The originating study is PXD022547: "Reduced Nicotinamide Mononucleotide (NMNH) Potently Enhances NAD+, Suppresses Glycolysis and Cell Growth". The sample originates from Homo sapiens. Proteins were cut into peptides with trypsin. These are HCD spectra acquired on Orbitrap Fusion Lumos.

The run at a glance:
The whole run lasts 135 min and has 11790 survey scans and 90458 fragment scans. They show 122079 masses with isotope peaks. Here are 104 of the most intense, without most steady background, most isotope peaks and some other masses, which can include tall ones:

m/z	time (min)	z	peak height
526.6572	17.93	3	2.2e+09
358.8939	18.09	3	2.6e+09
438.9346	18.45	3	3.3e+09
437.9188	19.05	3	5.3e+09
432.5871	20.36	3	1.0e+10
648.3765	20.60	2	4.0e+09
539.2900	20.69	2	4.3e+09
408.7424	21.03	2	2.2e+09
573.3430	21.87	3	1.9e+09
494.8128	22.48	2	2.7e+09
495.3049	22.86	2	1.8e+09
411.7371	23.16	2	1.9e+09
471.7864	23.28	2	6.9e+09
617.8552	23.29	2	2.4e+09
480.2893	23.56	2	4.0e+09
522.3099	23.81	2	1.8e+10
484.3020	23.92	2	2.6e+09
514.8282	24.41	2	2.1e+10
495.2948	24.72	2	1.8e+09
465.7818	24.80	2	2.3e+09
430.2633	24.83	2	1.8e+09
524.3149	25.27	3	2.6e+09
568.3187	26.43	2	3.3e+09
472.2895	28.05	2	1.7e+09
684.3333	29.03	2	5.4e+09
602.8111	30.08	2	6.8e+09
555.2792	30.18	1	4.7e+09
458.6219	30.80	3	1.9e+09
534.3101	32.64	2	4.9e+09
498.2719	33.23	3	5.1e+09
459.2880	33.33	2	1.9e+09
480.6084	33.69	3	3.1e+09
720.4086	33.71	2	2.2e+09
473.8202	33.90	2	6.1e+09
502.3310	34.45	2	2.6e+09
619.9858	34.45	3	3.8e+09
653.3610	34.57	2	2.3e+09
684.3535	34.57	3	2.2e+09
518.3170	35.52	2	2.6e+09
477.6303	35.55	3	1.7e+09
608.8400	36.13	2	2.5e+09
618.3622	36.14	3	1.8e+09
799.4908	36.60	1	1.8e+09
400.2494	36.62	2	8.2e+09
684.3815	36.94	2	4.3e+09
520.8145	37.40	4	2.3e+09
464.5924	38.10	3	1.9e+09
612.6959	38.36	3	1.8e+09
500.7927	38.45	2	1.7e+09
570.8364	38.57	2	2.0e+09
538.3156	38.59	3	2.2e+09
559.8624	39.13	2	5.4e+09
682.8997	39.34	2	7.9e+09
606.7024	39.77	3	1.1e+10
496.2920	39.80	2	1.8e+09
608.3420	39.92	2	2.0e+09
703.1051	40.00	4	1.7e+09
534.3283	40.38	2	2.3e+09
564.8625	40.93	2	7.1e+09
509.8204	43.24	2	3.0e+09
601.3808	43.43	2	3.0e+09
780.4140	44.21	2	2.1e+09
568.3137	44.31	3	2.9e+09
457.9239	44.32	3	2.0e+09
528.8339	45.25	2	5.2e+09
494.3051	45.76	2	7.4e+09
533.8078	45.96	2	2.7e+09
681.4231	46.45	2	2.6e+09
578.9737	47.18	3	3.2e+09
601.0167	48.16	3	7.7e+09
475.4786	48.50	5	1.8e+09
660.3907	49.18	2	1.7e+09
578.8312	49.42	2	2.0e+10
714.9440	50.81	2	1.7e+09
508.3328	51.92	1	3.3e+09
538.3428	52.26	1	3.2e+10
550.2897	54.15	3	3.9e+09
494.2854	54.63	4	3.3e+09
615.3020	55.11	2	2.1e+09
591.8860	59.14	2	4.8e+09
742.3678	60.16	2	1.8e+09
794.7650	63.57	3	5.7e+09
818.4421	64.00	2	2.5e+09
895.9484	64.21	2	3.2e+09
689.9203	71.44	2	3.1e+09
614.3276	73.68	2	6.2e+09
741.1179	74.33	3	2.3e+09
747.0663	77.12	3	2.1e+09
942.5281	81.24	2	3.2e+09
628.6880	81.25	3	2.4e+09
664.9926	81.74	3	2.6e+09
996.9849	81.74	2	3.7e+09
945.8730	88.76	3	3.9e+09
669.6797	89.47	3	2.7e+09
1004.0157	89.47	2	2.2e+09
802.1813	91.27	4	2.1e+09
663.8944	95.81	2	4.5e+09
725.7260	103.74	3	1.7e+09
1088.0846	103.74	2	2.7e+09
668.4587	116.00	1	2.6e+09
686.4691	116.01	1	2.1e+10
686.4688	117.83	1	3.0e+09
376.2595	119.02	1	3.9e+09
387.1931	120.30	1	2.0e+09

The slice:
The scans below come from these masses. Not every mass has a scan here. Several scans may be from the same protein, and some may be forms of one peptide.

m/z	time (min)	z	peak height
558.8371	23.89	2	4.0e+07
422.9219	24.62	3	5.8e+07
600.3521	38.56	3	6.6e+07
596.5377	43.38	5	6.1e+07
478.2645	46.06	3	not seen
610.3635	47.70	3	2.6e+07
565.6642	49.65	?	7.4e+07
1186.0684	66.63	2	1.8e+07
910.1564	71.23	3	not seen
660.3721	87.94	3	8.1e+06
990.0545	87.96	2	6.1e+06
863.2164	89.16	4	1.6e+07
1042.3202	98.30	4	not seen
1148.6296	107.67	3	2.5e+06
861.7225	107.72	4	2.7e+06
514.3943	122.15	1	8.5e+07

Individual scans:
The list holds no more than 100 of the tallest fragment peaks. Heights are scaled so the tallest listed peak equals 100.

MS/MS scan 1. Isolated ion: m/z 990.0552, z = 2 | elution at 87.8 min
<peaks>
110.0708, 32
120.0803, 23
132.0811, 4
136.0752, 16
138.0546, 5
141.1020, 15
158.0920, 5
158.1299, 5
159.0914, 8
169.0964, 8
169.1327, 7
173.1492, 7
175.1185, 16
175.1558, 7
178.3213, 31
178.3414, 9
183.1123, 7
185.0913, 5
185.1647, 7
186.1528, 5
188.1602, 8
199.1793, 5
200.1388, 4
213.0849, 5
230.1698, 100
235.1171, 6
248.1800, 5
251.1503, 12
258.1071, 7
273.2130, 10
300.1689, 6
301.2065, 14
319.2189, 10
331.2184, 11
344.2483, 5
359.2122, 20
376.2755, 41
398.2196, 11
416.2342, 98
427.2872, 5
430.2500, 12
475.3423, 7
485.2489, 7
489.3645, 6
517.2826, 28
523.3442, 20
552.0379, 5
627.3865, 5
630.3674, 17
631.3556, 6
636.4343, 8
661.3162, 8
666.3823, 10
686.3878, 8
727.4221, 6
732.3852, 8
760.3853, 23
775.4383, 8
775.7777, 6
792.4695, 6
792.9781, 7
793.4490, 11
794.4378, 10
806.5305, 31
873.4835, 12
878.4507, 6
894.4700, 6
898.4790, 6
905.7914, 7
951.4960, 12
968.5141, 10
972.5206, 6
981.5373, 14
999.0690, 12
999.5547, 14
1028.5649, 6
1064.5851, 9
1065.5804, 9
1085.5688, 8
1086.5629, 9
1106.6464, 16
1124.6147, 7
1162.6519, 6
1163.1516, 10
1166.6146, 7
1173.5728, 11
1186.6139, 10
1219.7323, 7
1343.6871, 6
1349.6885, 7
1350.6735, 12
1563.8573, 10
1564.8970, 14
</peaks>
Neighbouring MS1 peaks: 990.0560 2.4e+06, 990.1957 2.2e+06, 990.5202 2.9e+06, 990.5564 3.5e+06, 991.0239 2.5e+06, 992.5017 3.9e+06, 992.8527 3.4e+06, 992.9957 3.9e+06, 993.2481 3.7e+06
Assignments: F immonium at 120.0803, intact tag at 230.1698, a1+ at 273.2130, b1+ at 301.2065, y1+ at 376.2755, b2-H2O+ at 398.2196, b2+ at 416.2342, y2+ at 523.3442, y3+ at 636.4343, b5+ at 661.3162, b6+ at 760.3853, y5+ at 806.5305, b7+ at 873.4835, parent-NH3++ at 981.5373, y8+ at 1106.6464, b10+ at 1173.5728, y9+ at 1219.7323, b12+ at 1343.6871, y13+ at 1563.8573
Suggested sequence: [+229.1629]-AN[+0.9840]GMGVIGQDGLLFK[+229.1629] (confidence 0.99)
Protein: Exosome complex component RRP40 (EXOSC3, Q9NQT5)

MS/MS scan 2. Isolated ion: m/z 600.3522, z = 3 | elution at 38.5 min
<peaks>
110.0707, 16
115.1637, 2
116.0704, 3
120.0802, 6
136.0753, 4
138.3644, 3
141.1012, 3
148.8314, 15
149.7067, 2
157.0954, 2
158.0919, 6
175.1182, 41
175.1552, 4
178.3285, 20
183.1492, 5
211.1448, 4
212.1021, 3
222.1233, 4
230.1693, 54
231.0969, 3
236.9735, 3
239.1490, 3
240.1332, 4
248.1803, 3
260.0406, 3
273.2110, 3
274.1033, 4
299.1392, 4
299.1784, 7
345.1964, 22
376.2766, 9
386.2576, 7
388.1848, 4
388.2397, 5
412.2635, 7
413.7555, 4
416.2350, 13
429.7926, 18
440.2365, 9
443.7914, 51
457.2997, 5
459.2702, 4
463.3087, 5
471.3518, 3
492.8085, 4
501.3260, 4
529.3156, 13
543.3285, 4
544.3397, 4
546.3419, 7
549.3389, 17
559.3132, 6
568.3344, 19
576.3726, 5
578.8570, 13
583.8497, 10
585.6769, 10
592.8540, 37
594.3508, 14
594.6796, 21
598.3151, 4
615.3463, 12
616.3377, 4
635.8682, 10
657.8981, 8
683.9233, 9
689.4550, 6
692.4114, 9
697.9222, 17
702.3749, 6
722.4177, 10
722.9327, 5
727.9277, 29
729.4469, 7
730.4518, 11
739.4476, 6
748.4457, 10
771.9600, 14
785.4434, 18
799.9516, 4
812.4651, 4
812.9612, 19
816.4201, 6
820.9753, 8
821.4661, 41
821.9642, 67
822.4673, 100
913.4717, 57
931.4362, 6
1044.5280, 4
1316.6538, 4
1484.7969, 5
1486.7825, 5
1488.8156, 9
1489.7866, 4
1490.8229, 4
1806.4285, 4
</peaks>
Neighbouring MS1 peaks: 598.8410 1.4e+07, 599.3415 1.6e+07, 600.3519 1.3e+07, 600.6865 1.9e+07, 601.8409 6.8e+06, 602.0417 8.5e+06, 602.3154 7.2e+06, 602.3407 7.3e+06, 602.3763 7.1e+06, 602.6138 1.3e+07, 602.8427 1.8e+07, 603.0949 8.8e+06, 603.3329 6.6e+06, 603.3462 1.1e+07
Assignments: y1-NH3+ at 158.0919, y1+ at 175.1182, intact tag at 230.1693, b1+ at 345.1964, y3-NH3+ at 388.1848, a2+ at 388.2397, b2+ at 416.2350, b4++ at 443.7914, a3+ at 501.3260, b3+ at 529.3156, b6++ at 549.3389, b7-H2O++ at 583.8497, b7++ at 592.8540, parent-H2O+++ at 594.3508, parent-NH3+++ at 594.6796, y5-NH3+ at 598.3151, y5+ at 615.3463, y9++ at 635.8682, y10++ at 692.4114, b9++ at 697.9222, y6+ at 702.3749, y11++ at 727.9277, b10-H2O++ at 739.4476, b10++ at 748.4457, b11++ at 812.9612, y7+ at 816.4201, y8+ at 913.4717
Suggested sequence: [+229.1629]-DALK[+229.1629]PNSPLTER (confidence 0.99)
Protein: Tetratricopeptide repeat protein 38 (TTC38, Q5R3I4)

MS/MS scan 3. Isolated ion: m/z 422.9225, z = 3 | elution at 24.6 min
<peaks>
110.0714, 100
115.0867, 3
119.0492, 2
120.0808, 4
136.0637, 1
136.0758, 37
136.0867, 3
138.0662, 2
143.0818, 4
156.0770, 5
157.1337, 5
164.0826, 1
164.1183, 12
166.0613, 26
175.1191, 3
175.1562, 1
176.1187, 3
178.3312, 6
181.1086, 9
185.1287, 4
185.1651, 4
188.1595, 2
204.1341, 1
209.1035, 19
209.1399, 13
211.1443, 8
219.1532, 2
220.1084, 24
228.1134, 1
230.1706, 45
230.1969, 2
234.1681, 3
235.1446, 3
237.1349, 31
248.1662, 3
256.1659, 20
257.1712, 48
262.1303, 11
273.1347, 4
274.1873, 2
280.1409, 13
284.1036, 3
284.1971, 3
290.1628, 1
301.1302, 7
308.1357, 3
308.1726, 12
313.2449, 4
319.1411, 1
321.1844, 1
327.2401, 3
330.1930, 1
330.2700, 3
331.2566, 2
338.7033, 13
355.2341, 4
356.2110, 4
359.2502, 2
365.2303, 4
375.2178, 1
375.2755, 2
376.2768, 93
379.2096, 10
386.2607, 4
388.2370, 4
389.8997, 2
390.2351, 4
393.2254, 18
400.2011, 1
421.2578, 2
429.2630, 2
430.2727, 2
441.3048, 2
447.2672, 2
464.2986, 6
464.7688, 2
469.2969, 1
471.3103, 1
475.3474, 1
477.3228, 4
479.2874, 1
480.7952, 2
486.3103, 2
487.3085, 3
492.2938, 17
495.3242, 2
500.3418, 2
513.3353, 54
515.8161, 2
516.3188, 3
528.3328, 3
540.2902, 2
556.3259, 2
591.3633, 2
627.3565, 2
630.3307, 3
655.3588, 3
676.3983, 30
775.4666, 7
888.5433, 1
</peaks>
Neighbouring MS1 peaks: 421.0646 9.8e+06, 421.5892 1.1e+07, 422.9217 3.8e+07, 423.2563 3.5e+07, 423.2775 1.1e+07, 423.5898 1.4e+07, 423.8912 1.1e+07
Assignments: H immonium at 110.0714, int(AA-CO) at 115.0867, Y immonium at 136.0758, int(AA) at 143.0818, int(AL-CO) at 157.1337, int(HA-CO) at 181.1086, int(AL) at 185.1287, int(HA) at 209.1035, a2+ at 209.1399, intact tag at 230.1706, b2+ at 237.1349, int(AAL) at 256.1659, y2++ at 257.1712, int(YH-CO) at 273.1347, int(HAA) at 280.1409, int(ALV) at 284.1971, b3-H2O+ at 290.1628, int(YH) at 301.1302, b3+ at 308.1726, y3-NH3++ at 330.1930, y3++ at 338.7033, int(AALV) at 355.2341, y1-NH3+ at 359.2502, y1+ at 376.2768, b4+ at 379.2096, y4++ at 388.2370, y8+++ at 389.8997, int(HAAL) at 393.2254, int(VYH) at 400.2011, a5+ at 464.2986, b5+ at 492.2938, y2-H2O+ at 495.3242, y2+ at 513.3353, y7++ at 515.8161, y7++ 13C at 516.3188, b6+ at 591.3633, y3+ at 676.3983, y4+ at 775.4666, y5+ at 888.5433
Suggested sequence: VHAALVYHK[+229.1629] (confidence 0.99)
Protein: Nuclear inhibitor of protein phosphatase 1 (PPP1R8, Q12972)

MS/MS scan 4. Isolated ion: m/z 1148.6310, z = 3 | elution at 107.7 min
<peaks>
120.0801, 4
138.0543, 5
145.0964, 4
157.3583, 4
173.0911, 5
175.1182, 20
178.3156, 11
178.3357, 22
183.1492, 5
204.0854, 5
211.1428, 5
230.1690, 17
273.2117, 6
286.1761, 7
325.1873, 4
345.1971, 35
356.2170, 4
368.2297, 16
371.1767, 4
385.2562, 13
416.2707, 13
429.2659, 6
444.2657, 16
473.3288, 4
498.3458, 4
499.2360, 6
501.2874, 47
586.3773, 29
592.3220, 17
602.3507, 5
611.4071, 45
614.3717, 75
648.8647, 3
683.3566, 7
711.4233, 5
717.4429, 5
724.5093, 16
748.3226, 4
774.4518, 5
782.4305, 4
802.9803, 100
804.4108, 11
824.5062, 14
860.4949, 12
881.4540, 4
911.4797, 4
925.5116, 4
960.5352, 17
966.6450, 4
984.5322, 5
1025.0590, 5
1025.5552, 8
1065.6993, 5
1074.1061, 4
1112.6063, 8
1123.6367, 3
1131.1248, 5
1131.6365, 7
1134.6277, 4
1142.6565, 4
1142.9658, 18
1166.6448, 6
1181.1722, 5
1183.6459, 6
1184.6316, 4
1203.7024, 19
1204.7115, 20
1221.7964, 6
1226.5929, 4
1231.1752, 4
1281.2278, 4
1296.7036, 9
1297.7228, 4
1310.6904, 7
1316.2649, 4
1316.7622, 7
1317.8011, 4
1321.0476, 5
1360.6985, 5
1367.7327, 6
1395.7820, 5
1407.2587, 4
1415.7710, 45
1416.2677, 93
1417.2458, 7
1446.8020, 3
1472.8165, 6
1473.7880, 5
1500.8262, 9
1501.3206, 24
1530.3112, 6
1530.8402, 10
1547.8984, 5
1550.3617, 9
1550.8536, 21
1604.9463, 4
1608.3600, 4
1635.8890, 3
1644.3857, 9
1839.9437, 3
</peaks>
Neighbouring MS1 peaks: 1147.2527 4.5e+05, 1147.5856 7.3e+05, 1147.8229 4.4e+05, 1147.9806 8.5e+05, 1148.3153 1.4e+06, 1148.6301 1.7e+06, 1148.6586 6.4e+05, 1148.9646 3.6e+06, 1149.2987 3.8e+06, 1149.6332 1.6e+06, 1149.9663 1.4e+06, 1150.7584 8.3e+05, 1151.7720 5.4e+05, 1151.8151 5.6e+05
Assignments: y1+ at 175.1182, int(LP-CO) at 183.1492, int(LP) at 211.1428, intact tag at 230.1690, b1+ at 345.1971, int(LEL) at 356.2170, y3-NH3+ at 368.2297, int(PLC[+57.0215]) at 371.1767, y3+ at 385.2562, a2+ at 416.2707, b2+ at 444.2657, y4+ at 498.3458, int(PLC[+57.0215]Q) at 499.2360, b3+ at 501.2874, a4+ at 586.3773, y10++ at 611.4071, b4+ at 614.3717, int(PLC[+57.0215]QAL) at 683.3566, b5+ at 711.4233, y12++ at 717.4429, y6+ at 724.5093, y13++ at 774.4518, y14++ at 802.9803, b6+ at 824.5062, y15++ at 860.4949, y17++ at 960.5352, y8+ at 966.6450, b7+ at 984.5322, y18++ at 1025.0590, y18++ 13C at 1025.5552, y9+ at 1065.6993, b8+ at 1112.6063, y20++ at 1131.1248, y20++ 13C at 1131.6365, parent-NH3+++ at 1142.9658, y21++ at 1166.6448, b9+ at 1183.6459, y10+ at 1221.7964, b10+ at 1296.7036, y23++ at 1310.6904, b23++ at 1360.6985, b11+ at 1395.7820, y25-NH3++ at 1407.2587, y25++ at 1415.7710, y25++ 13C at 1416.2677, b24++ at 1417.2458, b25++ at 1473.7880, y27++ at 1500.8262, y27++ 13C at 1501.3206, b26++ at 1530.3112, y13+ at 1547.8984, y28++ at 1550.3617, y28++ 13C at 1550.8536, y14+ at 1604.9463, b15+ at 1839.9437
Suggested sequence: [+229.1629]-DVGLPLC[+57.0215]QALVEAEDGNPDRVLELLLPIR (confidence 0.99)
Protein: Tetratricopeptide repeat protein 38 (TTC38, Q5R3I4)

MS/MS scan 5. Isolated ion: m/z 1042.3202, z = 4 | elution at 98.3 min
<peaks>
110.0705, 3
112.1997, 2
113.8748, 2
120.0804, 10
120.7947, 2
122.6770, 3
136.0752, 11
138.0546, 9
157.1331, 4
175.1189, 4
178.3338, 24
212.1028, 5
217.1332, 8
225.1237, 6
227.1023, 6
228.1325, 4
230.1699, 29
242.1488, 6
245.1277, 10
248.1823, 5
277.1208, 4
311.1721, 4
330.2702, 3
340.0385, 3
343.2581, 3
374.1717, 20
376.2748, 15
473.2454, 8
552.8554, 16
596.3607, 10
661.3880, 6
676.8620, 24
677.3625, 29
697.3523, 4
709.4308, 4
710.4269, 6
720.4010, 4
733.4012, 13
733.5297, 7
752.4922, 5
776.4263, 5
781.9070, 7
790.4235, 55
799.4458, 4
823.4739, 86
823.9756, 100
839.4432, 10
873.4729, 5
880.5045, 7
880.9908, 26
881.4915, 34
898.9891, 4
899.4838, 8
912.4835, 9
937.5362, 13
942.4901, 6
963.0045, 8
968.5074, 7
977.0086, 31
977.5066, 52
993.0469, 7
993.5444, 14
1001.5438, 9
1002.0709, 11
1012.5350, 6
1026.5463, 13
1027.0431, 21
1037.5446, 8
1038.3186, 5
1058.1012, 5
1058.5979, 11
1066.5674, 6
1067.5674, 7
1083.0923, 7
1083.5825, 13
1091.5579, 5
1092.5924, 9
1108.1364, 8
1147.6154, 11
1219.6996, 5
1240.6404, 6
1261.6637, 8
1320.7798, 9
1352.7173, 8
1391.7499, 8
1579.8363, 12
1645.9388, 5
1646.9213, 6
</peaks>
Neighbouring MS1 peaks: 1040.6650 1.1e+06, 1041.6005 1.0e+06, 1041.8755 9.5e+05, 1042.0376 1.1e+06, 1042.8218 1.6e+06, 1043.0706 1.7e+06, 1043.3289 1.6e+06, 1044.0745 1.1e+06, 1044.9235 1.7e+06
Assignments: F immonium at 120.0804, Y immonium at 136.0752, intact tag at 230.1699, b1+ at 343.2581, int(PFE) at 374.1717, y1+ at 376.2748, y5++ at 552.8554, b10++ at 676.8620, b10++ 13C at 677.3625, y8++ at 710.4269, b11++ at 733.4012, y2+ at 733.5297, b12-NH3++ at 781.9070, b12++ at 790.4235, y10++ at 823.4739, y10++ 13C at 823.9756, y11++ at 880.9908, y11++ 13C at 881.4915, b14++ at 912.4835, y12++ at 937.5362, b15-NH3++ at 968.5074, b15++ at 977.0086, b15++ 13C at 977.5066, y13-NH3++ at 993.0469, y13-NH3++ 13C at 993.5444, y13++ at 1001.5438, b16++ at 1026.5463, b16++ 13C at 1027.0431, y14++ at 1058.1012, y14++ 13C at 1058.5979, b17++ at 1083.0923, y7+ at 1320.7798, b10+ at 1352.7173, b12+ at 1579.8363, y10+ at 1645.9388
Suggested sequence: [+229.1629]-LTRPGSSYFNLNPFEVLQIDPEVTDEEIK[+229.1629]K[+229.1629] (confidence 0.99)
Protein: DnaJ homolog subfamily C member 8 (DNAJC8, O75937)

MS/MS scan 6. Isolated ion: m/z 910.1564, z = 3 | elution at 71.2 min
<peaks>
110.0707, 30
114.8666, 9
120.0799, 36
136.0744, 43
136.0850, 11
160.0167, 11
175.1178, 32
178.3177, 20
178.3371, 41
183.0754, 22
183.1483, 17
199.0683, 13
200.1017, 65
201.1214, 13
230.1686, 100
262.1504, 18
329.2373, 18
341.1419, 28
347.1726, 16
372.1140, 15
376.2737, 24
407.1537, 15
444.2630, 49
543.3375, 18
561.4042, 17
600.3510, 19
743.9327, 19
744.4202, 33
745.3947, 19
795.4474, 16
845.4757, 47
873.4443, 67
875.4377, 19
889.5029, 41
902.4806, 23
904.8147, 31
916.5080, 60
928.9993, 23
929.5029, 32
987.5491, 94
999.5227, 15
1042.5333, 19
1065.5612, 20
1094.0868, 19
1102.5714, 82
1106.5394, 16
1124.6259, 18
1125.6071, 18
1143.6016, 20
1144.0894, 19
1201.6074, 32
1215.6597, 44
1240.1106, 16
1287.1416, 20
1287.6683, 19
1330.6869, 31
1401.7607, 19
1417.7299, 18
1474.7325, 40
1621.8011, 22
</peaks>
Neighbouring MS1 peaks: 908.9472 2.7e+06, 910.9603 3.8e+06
Assignments: F immonium at 120.0799, Y immonium at 136.0744, y1+ at 175.1178, intact tag at 230.1686, b1+ at 329.2373, b2+ at 444.2630, b3+ at 543.3375, b4+ at 600.3510, b7+ at 873.4443, y8+ at 1124.6259
Suggested sequence: [+229.1629]-VDVGGSEPASLSYLSFEGATK[+229.1629]R (confidence 0.90)
Protein: Exosome complex component RRP40 (EXOSC3, Q9NQT5)

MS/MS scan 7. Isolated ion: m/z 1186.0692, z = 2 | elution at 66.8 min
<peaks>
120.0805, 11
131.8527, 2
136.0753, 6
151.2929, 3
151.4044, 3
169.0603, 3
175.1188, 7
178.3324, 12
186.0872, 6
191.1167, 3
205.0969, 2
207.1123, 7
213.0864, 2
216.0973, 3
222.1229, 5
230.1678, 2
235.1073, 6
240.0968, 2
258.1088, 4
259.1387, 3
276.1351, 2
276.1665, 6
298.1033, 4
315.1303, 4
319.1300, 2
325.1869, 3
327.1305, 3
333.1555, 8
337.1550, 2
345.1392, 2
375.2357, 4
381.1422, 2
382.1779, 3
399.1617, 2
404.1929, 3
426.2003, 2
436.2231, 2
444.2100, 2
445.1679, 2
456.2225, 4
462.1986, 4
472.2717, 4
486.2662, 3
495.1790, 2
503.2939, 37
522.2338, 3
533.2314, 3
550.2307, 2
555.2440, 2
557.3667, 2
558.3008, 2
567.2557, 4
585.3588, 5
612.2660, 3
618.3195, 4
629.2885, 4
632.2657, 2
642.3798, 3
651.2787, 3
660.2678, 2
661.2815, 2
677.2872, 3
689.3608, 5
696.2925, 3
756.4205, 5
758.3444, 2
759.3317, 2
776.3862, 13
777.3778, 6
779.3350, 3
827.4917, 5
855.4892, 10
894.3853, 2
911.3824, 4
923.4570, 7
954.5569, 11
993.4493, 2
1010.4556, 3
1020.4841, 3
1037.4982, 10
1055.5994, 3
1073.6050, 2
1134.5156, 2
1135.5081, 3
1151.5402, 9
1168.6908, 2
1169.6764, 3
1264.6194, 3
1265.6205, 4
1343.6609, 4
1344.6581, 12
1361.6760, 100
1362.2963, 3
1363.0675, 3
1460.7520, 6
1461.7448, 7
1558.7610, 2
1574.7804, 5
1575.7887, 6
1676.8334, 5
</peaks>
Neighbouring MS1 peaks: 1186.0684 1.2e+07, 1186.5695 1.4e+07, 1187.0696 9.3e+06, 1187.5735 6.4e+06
Assignments: no assignments
Suggested sequence: unassigned

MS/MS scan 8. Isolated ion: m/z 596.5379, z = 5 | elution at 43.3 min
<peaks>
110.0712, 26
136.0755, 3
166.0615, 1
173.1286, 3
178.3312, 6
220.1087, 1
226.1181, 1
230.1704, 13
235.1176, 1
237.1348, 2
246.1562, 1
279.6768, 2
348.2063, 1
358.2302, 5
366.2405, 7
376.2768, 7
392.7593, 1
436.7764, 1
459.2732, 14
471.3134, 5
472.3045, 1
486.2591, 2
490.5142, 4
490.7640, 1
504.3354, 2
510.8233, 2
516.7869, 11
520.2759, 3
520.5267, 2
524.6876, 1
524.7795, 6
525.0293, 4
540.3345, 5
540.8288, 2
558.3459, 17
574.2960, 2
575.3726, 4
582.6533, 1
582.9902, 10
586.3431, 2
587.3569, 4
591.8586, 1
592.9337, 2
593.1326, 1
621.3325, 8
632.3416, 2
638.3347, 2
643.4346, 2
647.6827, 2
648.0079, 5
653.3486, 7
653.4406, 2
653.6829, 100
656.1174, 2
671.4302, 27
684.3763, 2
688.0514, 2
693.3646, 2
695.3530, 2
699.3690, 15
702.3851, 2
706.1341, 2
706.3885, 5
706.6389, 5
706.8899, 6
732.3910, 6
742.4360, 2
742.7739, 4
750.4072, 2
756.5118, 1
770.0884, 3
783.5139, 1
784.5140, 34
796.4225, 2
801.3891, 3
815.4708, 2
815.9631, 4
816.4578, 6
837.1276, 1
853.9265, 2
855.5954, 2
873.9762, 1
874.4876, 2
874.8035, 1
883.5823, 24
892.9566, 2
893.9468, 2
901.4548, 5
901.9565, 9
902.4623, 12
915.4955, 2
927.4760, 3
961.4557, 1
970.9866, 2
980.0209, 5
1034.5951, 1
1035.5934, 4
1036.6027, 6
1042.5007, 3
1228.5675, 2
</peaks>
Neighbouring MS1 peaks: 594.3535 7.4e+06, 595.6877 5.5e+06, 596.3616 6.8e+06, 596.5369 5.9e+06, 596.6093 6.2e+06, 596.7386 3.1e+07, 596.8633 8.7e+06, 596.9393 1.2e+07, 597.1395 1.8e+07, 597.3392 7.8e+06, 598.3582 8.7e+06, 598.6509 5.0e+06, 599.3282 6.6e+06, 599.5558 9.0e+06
Assignments: H immonium at 110.0712, intact tag at 230.1704, int(HP) at 235.1176, int(VH) at 237.1348, y3-NH3++ at 279.6768, b1+ at 358.2302, y4++ at 366.2405, y1+ at 376.2768, y6++ at 459.2732, b2+ at 471.3134, y2+ at 504.3354, b7++ at 510.8233, y7++ at 516.7869, b3-H2O+ at 540.3345, b3+ at 558.3459, y8++ at 574.2960, y3+ at 575.3726, y11+++ at 582.9902, parent-H2O^5 at 592.9337, parent-NH3^5 at 593.1326, y12+++ at 621.3325, y9++ at 638.3347, a4+ at 643.4346, y13+++ at 653.6829, b4+ at 671.4302, b14+++ at 688.0514, y10++ at 695.3530, y14+++ at 699.3690, y15+++ at 732.3910, y16+++ at 770.0884, b5+ at 784.5140, y11++ at 873.9762, y19+++ at 874.4876, b6+ at 883.5823, int(PDK[+229.1629]NQD) at 927.4760, y13++ at 980.0209
Suggested sequence: [+229.1629]-QLSILVHPDK[+229.1629]NQDDADRAQK[+229.1629] (confidence 0.99)
Protein: DnaJ homolog subfamily C member 8 (DNAJC8, O75937)

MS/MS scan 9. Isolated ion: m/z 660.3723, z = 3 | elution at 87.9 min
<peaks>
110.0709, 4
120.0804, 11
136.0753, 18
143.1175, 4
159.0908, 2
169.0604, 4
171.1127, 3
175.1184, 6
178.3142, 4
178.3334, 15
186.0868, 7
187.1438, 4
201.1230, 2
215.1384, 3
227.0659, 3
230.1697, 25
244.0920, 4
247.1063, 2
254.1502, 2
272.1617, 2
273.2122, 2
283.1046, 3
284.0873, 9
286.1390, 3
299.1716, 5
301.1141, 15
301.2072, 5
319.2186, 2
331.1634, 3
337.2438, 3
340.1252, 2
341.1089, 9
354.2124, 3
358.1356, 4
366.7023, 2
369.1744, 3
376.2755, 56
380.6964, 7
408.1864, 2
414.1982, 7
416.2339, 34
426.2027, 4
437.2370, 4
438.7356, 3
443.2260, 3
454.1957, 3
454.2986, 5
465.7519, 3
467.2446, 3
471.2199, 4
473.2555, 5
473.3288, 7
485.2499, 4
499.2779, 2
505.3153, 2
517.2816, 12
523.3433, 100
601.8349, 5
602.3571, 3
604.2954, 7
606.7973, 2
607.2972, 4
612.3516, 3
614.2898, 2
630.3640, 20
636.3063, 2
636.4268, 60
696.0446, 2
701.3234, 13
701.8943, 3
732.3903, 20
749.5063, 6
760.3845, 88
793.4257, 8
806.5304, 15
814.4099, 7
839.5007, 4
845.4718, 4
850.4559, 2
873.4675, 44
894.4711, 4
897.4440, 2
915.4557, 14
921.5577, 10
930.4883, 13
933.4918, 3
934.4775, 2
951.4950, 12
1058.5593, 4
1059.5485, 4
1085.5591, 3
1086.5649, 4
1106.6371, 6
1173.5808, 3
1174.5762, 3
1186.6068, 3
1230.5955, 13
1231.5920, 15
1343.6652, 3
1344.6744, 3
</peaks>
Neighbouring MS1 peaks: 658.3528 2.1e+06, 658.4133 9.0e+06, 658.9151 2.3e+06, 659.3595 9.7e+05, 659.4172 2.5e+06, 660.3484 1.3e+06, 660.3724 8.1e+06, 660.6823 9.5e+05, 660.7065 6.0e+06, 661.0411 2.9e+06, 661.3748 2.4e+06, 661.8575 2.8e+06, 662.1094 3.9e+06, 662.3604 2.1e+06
Same neutral mass as scan 1, at another charge and at about the same time. The peaks in common include scan 1's b6+, b7+, b10+, y1+, y2+, y3+, y5+ and y8+.
Assignments: F immonium at 120.0804, int(IG-CO) at 143.1175, int(IG) at 171.1127, int(GQ) at 186.0868, intact tag at 230.1697, int(QD) at 244.0920, a1+ at 273.2122, int(DGL) at 286.1390, int(IGQ) at 299.1716, int(GQD) at 301.1141, b1+ at 301.2072, int(GQDG) at 358.1356, y1+ at 376.2755, int(IGQD) at 414.1982, b2+ at 416.2339, b3+ at 473.2555, y2+ at 523.3433, b4+ at 604.2954, y3+ at 636.4268, a6+ at 732.3903, y4+ at 749.5063, b6+ at 760.3845, y5+ at 806.5304, a7+ at 845.4718, b7+ at 873.4675, y6+ at 921.5577, b8+ at 930.4883, y8+ at 1106.6371, b10+ at 1173.5808, b10+ 13C at 1174.5762, b11+ at 1230.5955, b11+ 13C at 1231.5920
Suggested sequence: [+229.1629]-AN[+0.9840]GMGVIGQDGLLFK[+229.1629] (confidence 0.99)
Protein: Exosome complex component RRP40 (EXOSC3, Q9NQT5)

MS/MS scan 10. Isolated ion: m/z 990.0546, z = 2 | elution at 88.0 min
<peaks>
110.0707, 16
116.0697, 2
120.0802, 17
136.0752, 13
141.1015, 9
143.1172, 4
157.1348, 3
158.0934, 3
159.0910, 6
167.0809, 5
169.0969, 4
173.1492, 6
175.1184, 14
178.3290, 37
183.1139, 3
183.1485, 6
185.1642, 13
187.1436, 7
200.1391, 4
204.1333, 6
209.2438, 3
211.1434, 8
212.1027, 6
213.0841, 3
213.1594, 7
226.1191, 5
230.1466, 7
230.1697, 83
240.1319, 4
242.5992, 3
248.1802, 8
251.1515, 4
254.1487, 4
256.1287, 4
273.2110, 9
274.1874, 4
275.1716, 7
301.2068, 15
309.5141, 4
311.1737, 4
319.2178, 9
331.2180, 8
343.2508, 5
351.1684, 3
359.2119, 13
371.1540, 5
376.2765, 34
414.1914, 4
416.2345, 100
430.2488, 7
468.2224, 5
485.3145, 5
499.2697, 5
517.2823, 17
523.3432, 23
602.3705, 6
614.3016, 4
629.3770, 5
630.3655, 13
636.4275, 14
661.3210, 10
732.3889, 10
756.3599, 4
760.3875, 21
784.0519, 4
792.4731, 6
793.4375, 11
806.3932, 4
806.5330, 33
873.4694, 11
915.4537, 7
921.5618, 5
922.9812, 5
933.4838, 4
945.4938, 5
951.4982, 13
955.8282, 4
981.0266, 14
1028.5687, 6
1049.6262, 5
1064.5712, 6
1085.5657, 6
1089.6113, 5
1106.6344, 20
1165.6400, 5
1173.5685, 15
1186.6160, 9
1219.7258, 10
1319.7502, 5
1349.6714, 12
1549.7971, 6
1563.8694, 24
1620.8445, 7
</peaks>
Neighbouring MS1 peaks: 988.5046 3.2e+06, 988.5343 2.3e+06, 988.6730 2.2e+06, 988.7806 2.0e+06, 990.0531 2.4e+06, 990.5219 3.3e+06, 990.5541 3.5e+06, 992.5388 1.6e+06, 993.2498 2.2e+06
The same neutral mass as scan 9, in a different charge state and at about the same time. Recurring here: scan 9's b7+, b10+, y1+, y2+, y3+, y5+, y6+ and y8+.
Assignments: F immonium at 120.0802, intact tag at 230.1697, a1+ at 273.2110, b1+ at 301.2068, y1+ at 376.2765, b2+ at 416.2345, y2+ at 523.3432, y3+ at 636.4275, b5+ at 661.3210, a6+ at 732.3889, b6+ at 760.3875, y5+ at 806.5330, b7+ at 873.4694, y6+ at 921.5618, y7+ at 1049.6262, y8-NH3+ at 1089.6113, y8+ at 1106.6344, b10+ at 1173.5685, y9+ at 1219.7258, y13+ at 1563.8694
Suggested sequence: [+229.1629]-AN[+0.9840]GMGVIGQDGLLFK[+229.1629] (confidence 0.99)
Protein: Exosome complex component RRP40 (EXOSC3, Q9NQT5)

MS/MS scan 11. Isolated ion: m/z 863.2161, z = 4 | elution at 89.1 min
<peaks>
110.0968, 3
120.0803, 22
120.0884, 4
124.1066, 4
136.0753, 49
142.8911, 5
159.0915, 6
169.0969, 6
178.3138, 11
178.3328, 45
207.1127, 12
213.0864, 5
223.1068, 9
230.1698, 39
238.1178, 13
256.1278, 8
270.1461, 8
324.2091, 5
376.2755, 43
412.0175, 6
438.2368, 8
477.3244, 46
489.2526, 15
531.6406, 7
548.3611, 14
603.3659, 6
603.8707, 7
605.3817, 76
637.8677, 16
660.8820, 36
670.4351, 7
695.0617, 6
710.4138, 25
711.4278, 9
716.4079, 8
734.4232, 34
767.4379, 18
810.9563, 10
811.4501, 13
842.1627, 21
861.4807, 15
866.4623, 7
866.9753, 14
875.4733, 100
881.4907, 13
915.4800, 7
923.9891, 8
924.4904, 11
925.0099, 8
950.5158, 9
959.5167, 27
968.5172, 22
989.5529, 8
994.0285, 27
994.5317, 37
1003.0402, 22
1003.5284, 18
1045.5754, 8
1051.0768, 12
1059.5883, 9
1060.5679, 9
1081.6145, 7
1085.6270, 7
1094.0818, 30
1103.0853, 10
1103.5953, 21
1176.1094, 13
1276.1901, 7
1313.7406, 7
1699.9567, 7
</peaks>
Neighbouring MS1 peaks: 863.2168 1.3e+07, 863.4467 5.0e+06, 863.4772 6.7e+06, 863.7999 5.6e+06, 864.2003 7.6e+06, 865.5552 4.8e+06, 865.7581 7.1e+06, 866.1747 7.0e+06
Assignments: F immonium at 120.0803, Y immonium at 136.0753, int(PA) at 169.0969, intact tag at 230.1698, int(PAS-H2O) at 238.1178, int(PAS) at 256.1278, y1+ at 376.2755, y2+ at 477.3244, b3+ at 489.2526, y3+ at 548.3611, b7++ at 603.3659, b7++ 13C at 603.8707, y4+ at 605.3817, b8++ at 660.8820, b9++ at 710.4138, y5-H2O+ at 716.4079, y5+ at 734.4232, b11++ at 767.4379, b12++ at 810.9563, b13-H2O++ at 866.4623, b13-NH3++ at 866.9753, b13++ at 875.4733, y6+ at 881.4907, b14-NH3++ at 915.4800, b14++ at 923.9891, b14++ 13C at 924.4904, y7-H2O+ at 950.5158, b15++ at 959.5167, y7+ at 968.5172, b16-H2O++ at 994.0285, b16-NH3++ at 994.5317, b16++ at 1003.0402, b17-NH3++ at 1051.0768, b17++ at 1059.5883, y8+ at 1081.6145, b18-H2O++ at 1094.0818, b18++ at 1103.0853, b18++ 13C at 1103.5953, b19-NH3++ at 1176.1094, b21-NH3++ at 1276.1901
Suggested sequence: [+229.1629]-SGDIFK[+229.1629]VDVGGSEPASLSYLSFEGATK[+229.1629] isolated at M+1 (confidence 0.99)
Protein: Exosome complex component RRP40 (EXOSC3, Q9NQT5)

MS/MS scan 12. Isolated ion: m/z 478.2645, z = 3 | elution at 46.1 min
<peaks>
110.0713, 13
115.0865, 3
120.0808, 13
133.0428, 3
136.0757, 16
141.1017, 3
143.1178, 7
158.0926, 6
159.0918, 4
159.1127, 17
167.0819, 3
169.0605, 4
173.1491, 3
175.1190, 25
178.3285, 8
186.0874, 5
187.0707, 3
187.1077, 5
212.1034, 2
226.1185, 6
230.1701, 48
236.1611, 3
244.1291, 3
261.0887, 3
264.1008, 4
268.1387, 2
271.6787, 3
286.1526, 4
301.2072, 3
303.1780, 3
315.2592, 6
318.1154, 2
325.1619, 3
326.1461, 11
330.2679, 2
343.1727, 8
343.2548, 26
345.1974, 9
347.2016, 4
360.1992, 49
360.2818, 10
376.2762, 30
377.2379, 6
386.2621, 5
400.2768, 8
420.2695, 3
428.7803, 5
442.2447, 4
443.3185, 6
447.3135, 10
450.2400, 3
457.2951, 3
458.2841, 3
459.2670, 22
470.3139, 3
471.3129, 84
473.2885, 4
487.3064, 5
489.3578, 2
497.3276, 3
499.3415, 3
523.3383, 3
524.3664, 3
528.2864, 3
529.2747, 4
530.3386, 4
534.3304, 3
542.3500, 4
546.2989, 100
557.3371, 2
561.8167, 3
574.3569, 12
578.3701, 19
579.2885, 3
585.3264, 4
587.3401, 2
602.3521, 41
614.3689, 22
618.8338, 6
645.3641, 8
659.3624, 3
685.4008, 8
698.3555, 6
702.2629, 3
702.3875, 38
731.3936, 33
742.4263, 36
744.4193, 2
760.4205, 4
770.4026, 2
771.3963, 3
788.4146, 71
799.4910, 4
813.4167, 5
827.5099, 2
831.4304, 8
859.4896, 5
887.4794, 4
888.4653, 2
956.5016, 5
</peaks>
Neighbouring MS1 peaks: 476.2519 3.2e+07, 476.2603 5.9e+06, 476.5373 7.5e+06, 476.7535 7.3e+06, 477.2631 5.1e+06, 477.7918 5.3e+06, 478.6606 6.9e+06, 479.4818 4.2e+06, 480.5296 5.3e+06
Assignments: y1-NH3+ at 158.0926, int(VS-CO) at 159.1127, int(EG-H2O) at 169.0605, y1+ at 175.1190, int(GQ) at 186.0874, int(EG) at 187.0707, int(VS) at 187.1077, int(GVS-H2O) at 226.1185, intact tag at 230.1701, int(GVS) at 244.1291, int(ME) at 261.0887, y2-NH3+ at 286.1526, y2+ at 303.1780, a1+ at 315.2592, y3-NH3+ at 343.1727, b1+ at 343.2548, y3+ at 360.1992, y4-NH3+ at 442.2447, a2+ at 443.3185, y4+ at 459.2670, b2+ at 471.3129, y5-H2O+ at 528.2864, y5-NH3+ at 529.2747, y5+ at 546.2989, a3+ at 574.3569, b3-NH3+ at 585.3264, b3+ at 602.3521, y6+ at 645.3641, y7+ at 702.3875, b4+ at 731.3936, a5+ at 760.4205, b5-H2O+ at 770.4026, b5-NH3+ at 771.3963, b5+ at 788.4146, y8-H2O+ at 813.4167, y8+ at 831.4304, a6+ at 859.4896, b6+ at 887.4794, b7-H2O+ at 956.5016
Suggested sequence: [+229.1629]-LQMEGVSVGQR (confidence 0.99)
Protein: Tetratricopeptide repeat protein 38 (TTC38, Q5R3I4)

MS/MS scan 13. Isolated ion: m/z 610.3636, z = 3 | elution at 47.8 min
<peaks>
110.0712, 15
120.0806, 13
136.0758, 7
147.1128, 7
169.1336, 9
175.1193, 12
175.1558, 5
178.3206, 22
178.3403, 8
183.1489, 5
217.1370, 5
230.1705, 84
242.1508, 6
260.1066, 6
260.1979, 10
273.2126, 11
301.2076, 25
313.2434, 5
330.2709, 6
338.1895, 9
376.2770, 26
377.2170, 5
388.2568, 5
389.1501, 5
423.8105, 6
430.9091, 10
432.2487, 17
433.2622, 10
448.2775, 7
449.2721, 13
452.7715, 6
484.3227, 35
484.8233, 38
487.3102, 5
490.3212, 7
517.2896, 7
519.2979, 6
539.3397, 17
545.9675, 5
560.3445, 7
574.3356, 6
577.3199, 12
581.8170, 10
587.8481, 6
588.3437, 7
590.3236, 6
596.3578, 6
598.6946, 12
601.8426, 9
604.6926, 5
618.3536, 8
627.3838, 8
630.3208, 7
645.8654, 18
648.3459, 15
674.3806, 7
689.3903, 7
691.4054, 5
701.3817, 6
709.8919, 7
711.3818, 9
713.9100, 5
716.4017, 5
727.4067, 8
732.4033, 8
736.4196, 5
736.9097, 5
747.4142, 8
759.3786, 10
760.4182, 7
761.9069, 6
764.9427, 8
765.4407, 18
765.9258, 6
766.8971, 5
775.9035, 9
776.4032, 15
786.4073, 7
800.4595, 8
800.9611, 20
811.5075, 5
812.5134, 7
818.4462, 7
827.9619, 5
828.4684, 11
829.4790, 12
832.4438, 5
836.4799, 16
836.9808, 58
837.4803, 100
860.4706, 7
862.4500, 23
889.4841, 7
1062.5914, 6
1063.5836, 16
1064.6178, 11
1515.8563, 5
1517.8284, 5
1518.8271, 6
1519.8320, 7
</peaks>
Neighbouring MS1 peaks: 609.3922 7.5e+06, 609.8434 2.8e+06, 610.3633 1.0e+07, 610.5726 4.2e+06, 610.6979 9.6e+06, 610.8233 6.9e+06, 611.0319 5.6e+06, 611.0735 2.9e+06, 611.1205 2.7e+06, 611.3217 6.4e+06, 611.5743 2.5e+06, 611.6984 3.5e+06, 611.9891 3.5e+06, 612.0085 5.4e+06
Assignments: F immonium at 120.0806, Y immonium at 136.0758, intact tag at 230.1705, a1+ at 273.2126, b1+ at 301.2076, y1+ at 376.2770, b2+ at 448.2775, y4++ at 484.3227, y4++ 13C at 484.8233, y2+ at 539.3397, b3+ at 577.3199, b7-NH3++ at 601.8426, parent-NH3+++ at 604.6926, b8++ at 645.8654, b4+ at 648.3459, y8++ at 691.4054, b9++ at 727.4067, b5+ at 747.4142, y9++ at 764.9427, b6+ at 862.4500
Suggested sequence: [+229.1629]-AFEAVDK[+229.1629]AYK[+229.1629] (confidence 0.99)
Protein: DnaJ homolog subfamily C member 8 (DNAJC8, O75937)

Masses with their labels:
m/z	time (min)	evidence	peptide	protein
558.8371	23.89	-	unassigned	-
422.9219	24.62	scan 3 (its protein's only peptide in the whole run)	VHAALVYHK[+229.1629]	PPP1R8 (rests on one peptide)
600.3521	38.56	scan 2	[+229.1629]-DALK[+229.1629]PNSPLTER	TTC38
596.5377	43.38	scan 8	[+229.1629]-QLSILVHPDK[+229.1629]NQDDADRAQK[+229.1629]	DNAJC8
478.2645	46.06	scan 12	[+229.1629]-LQMEGVSVGQR	TTC38
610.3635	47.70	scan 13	[+229.1629]-AFEAVDK[+229.1629]AYK[+229.1629]	DNAJC8
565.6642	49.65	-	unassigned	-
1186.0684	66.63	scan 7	unassigned	-
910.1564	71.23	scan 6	[+229.1629]-VDVGGSEPASLSYLSFEGATK[+229.1629]R	EXOSC3
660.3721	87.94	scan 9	[+229.1629]-AN[+0.9840]GMGVIGQDGLLFK[+229.1629]	EXOSC3
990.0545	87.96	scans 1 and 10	[+229.1629]-AN[+0.9840]GMGVIGQDGLLFK[+229.1629]	EXOSC3
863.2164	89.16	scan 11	[+229.1629]-SGDIFK[+229.1629]VDVGGSEPASLSYLSFEGATK[+229.1629] isolated at M+1	EXOSC3
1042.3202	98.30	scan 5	[+229.1629]-LTRPGSSYFNLNPFEVLQIDPEVTDEEIK[+229.1629]K[+229.1629]	DNAJC8
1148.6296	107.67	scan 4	[+229.1629]-DVGLPLC[+57.0215]QALVEAEDGNPDRVLELLLPIR	TTC38
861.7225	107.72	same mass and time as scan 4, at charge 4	[+229.1629]-DVGLPLC[+57.0215]QALVEAEDGNPDRVLELLLPIR	TTC38
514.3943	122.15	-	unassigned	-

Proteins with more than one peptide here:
- Scans 1, 6, 9, 10 and 11: 3 peptides of Exosome complex component RRP40 (EXOSC3, Q9NQT5). These scans cover residues 125-152 and 187-201 of its 275 residues.
- Scans 2, 4 and 12: 3 peptides of Tetratricopeptide repeat protein 38 (TTC38, Q5R3I4). These scans cover residues 302-312, 374-402 and 446-457 of its 469 residues.
- Scans 5, 8 and 13: 3 peptides of DnaJ homolog subfamily C member 8 (DNAJC8, O75937). These scans cover residues 46-75 and 79-108 of its 253 residues.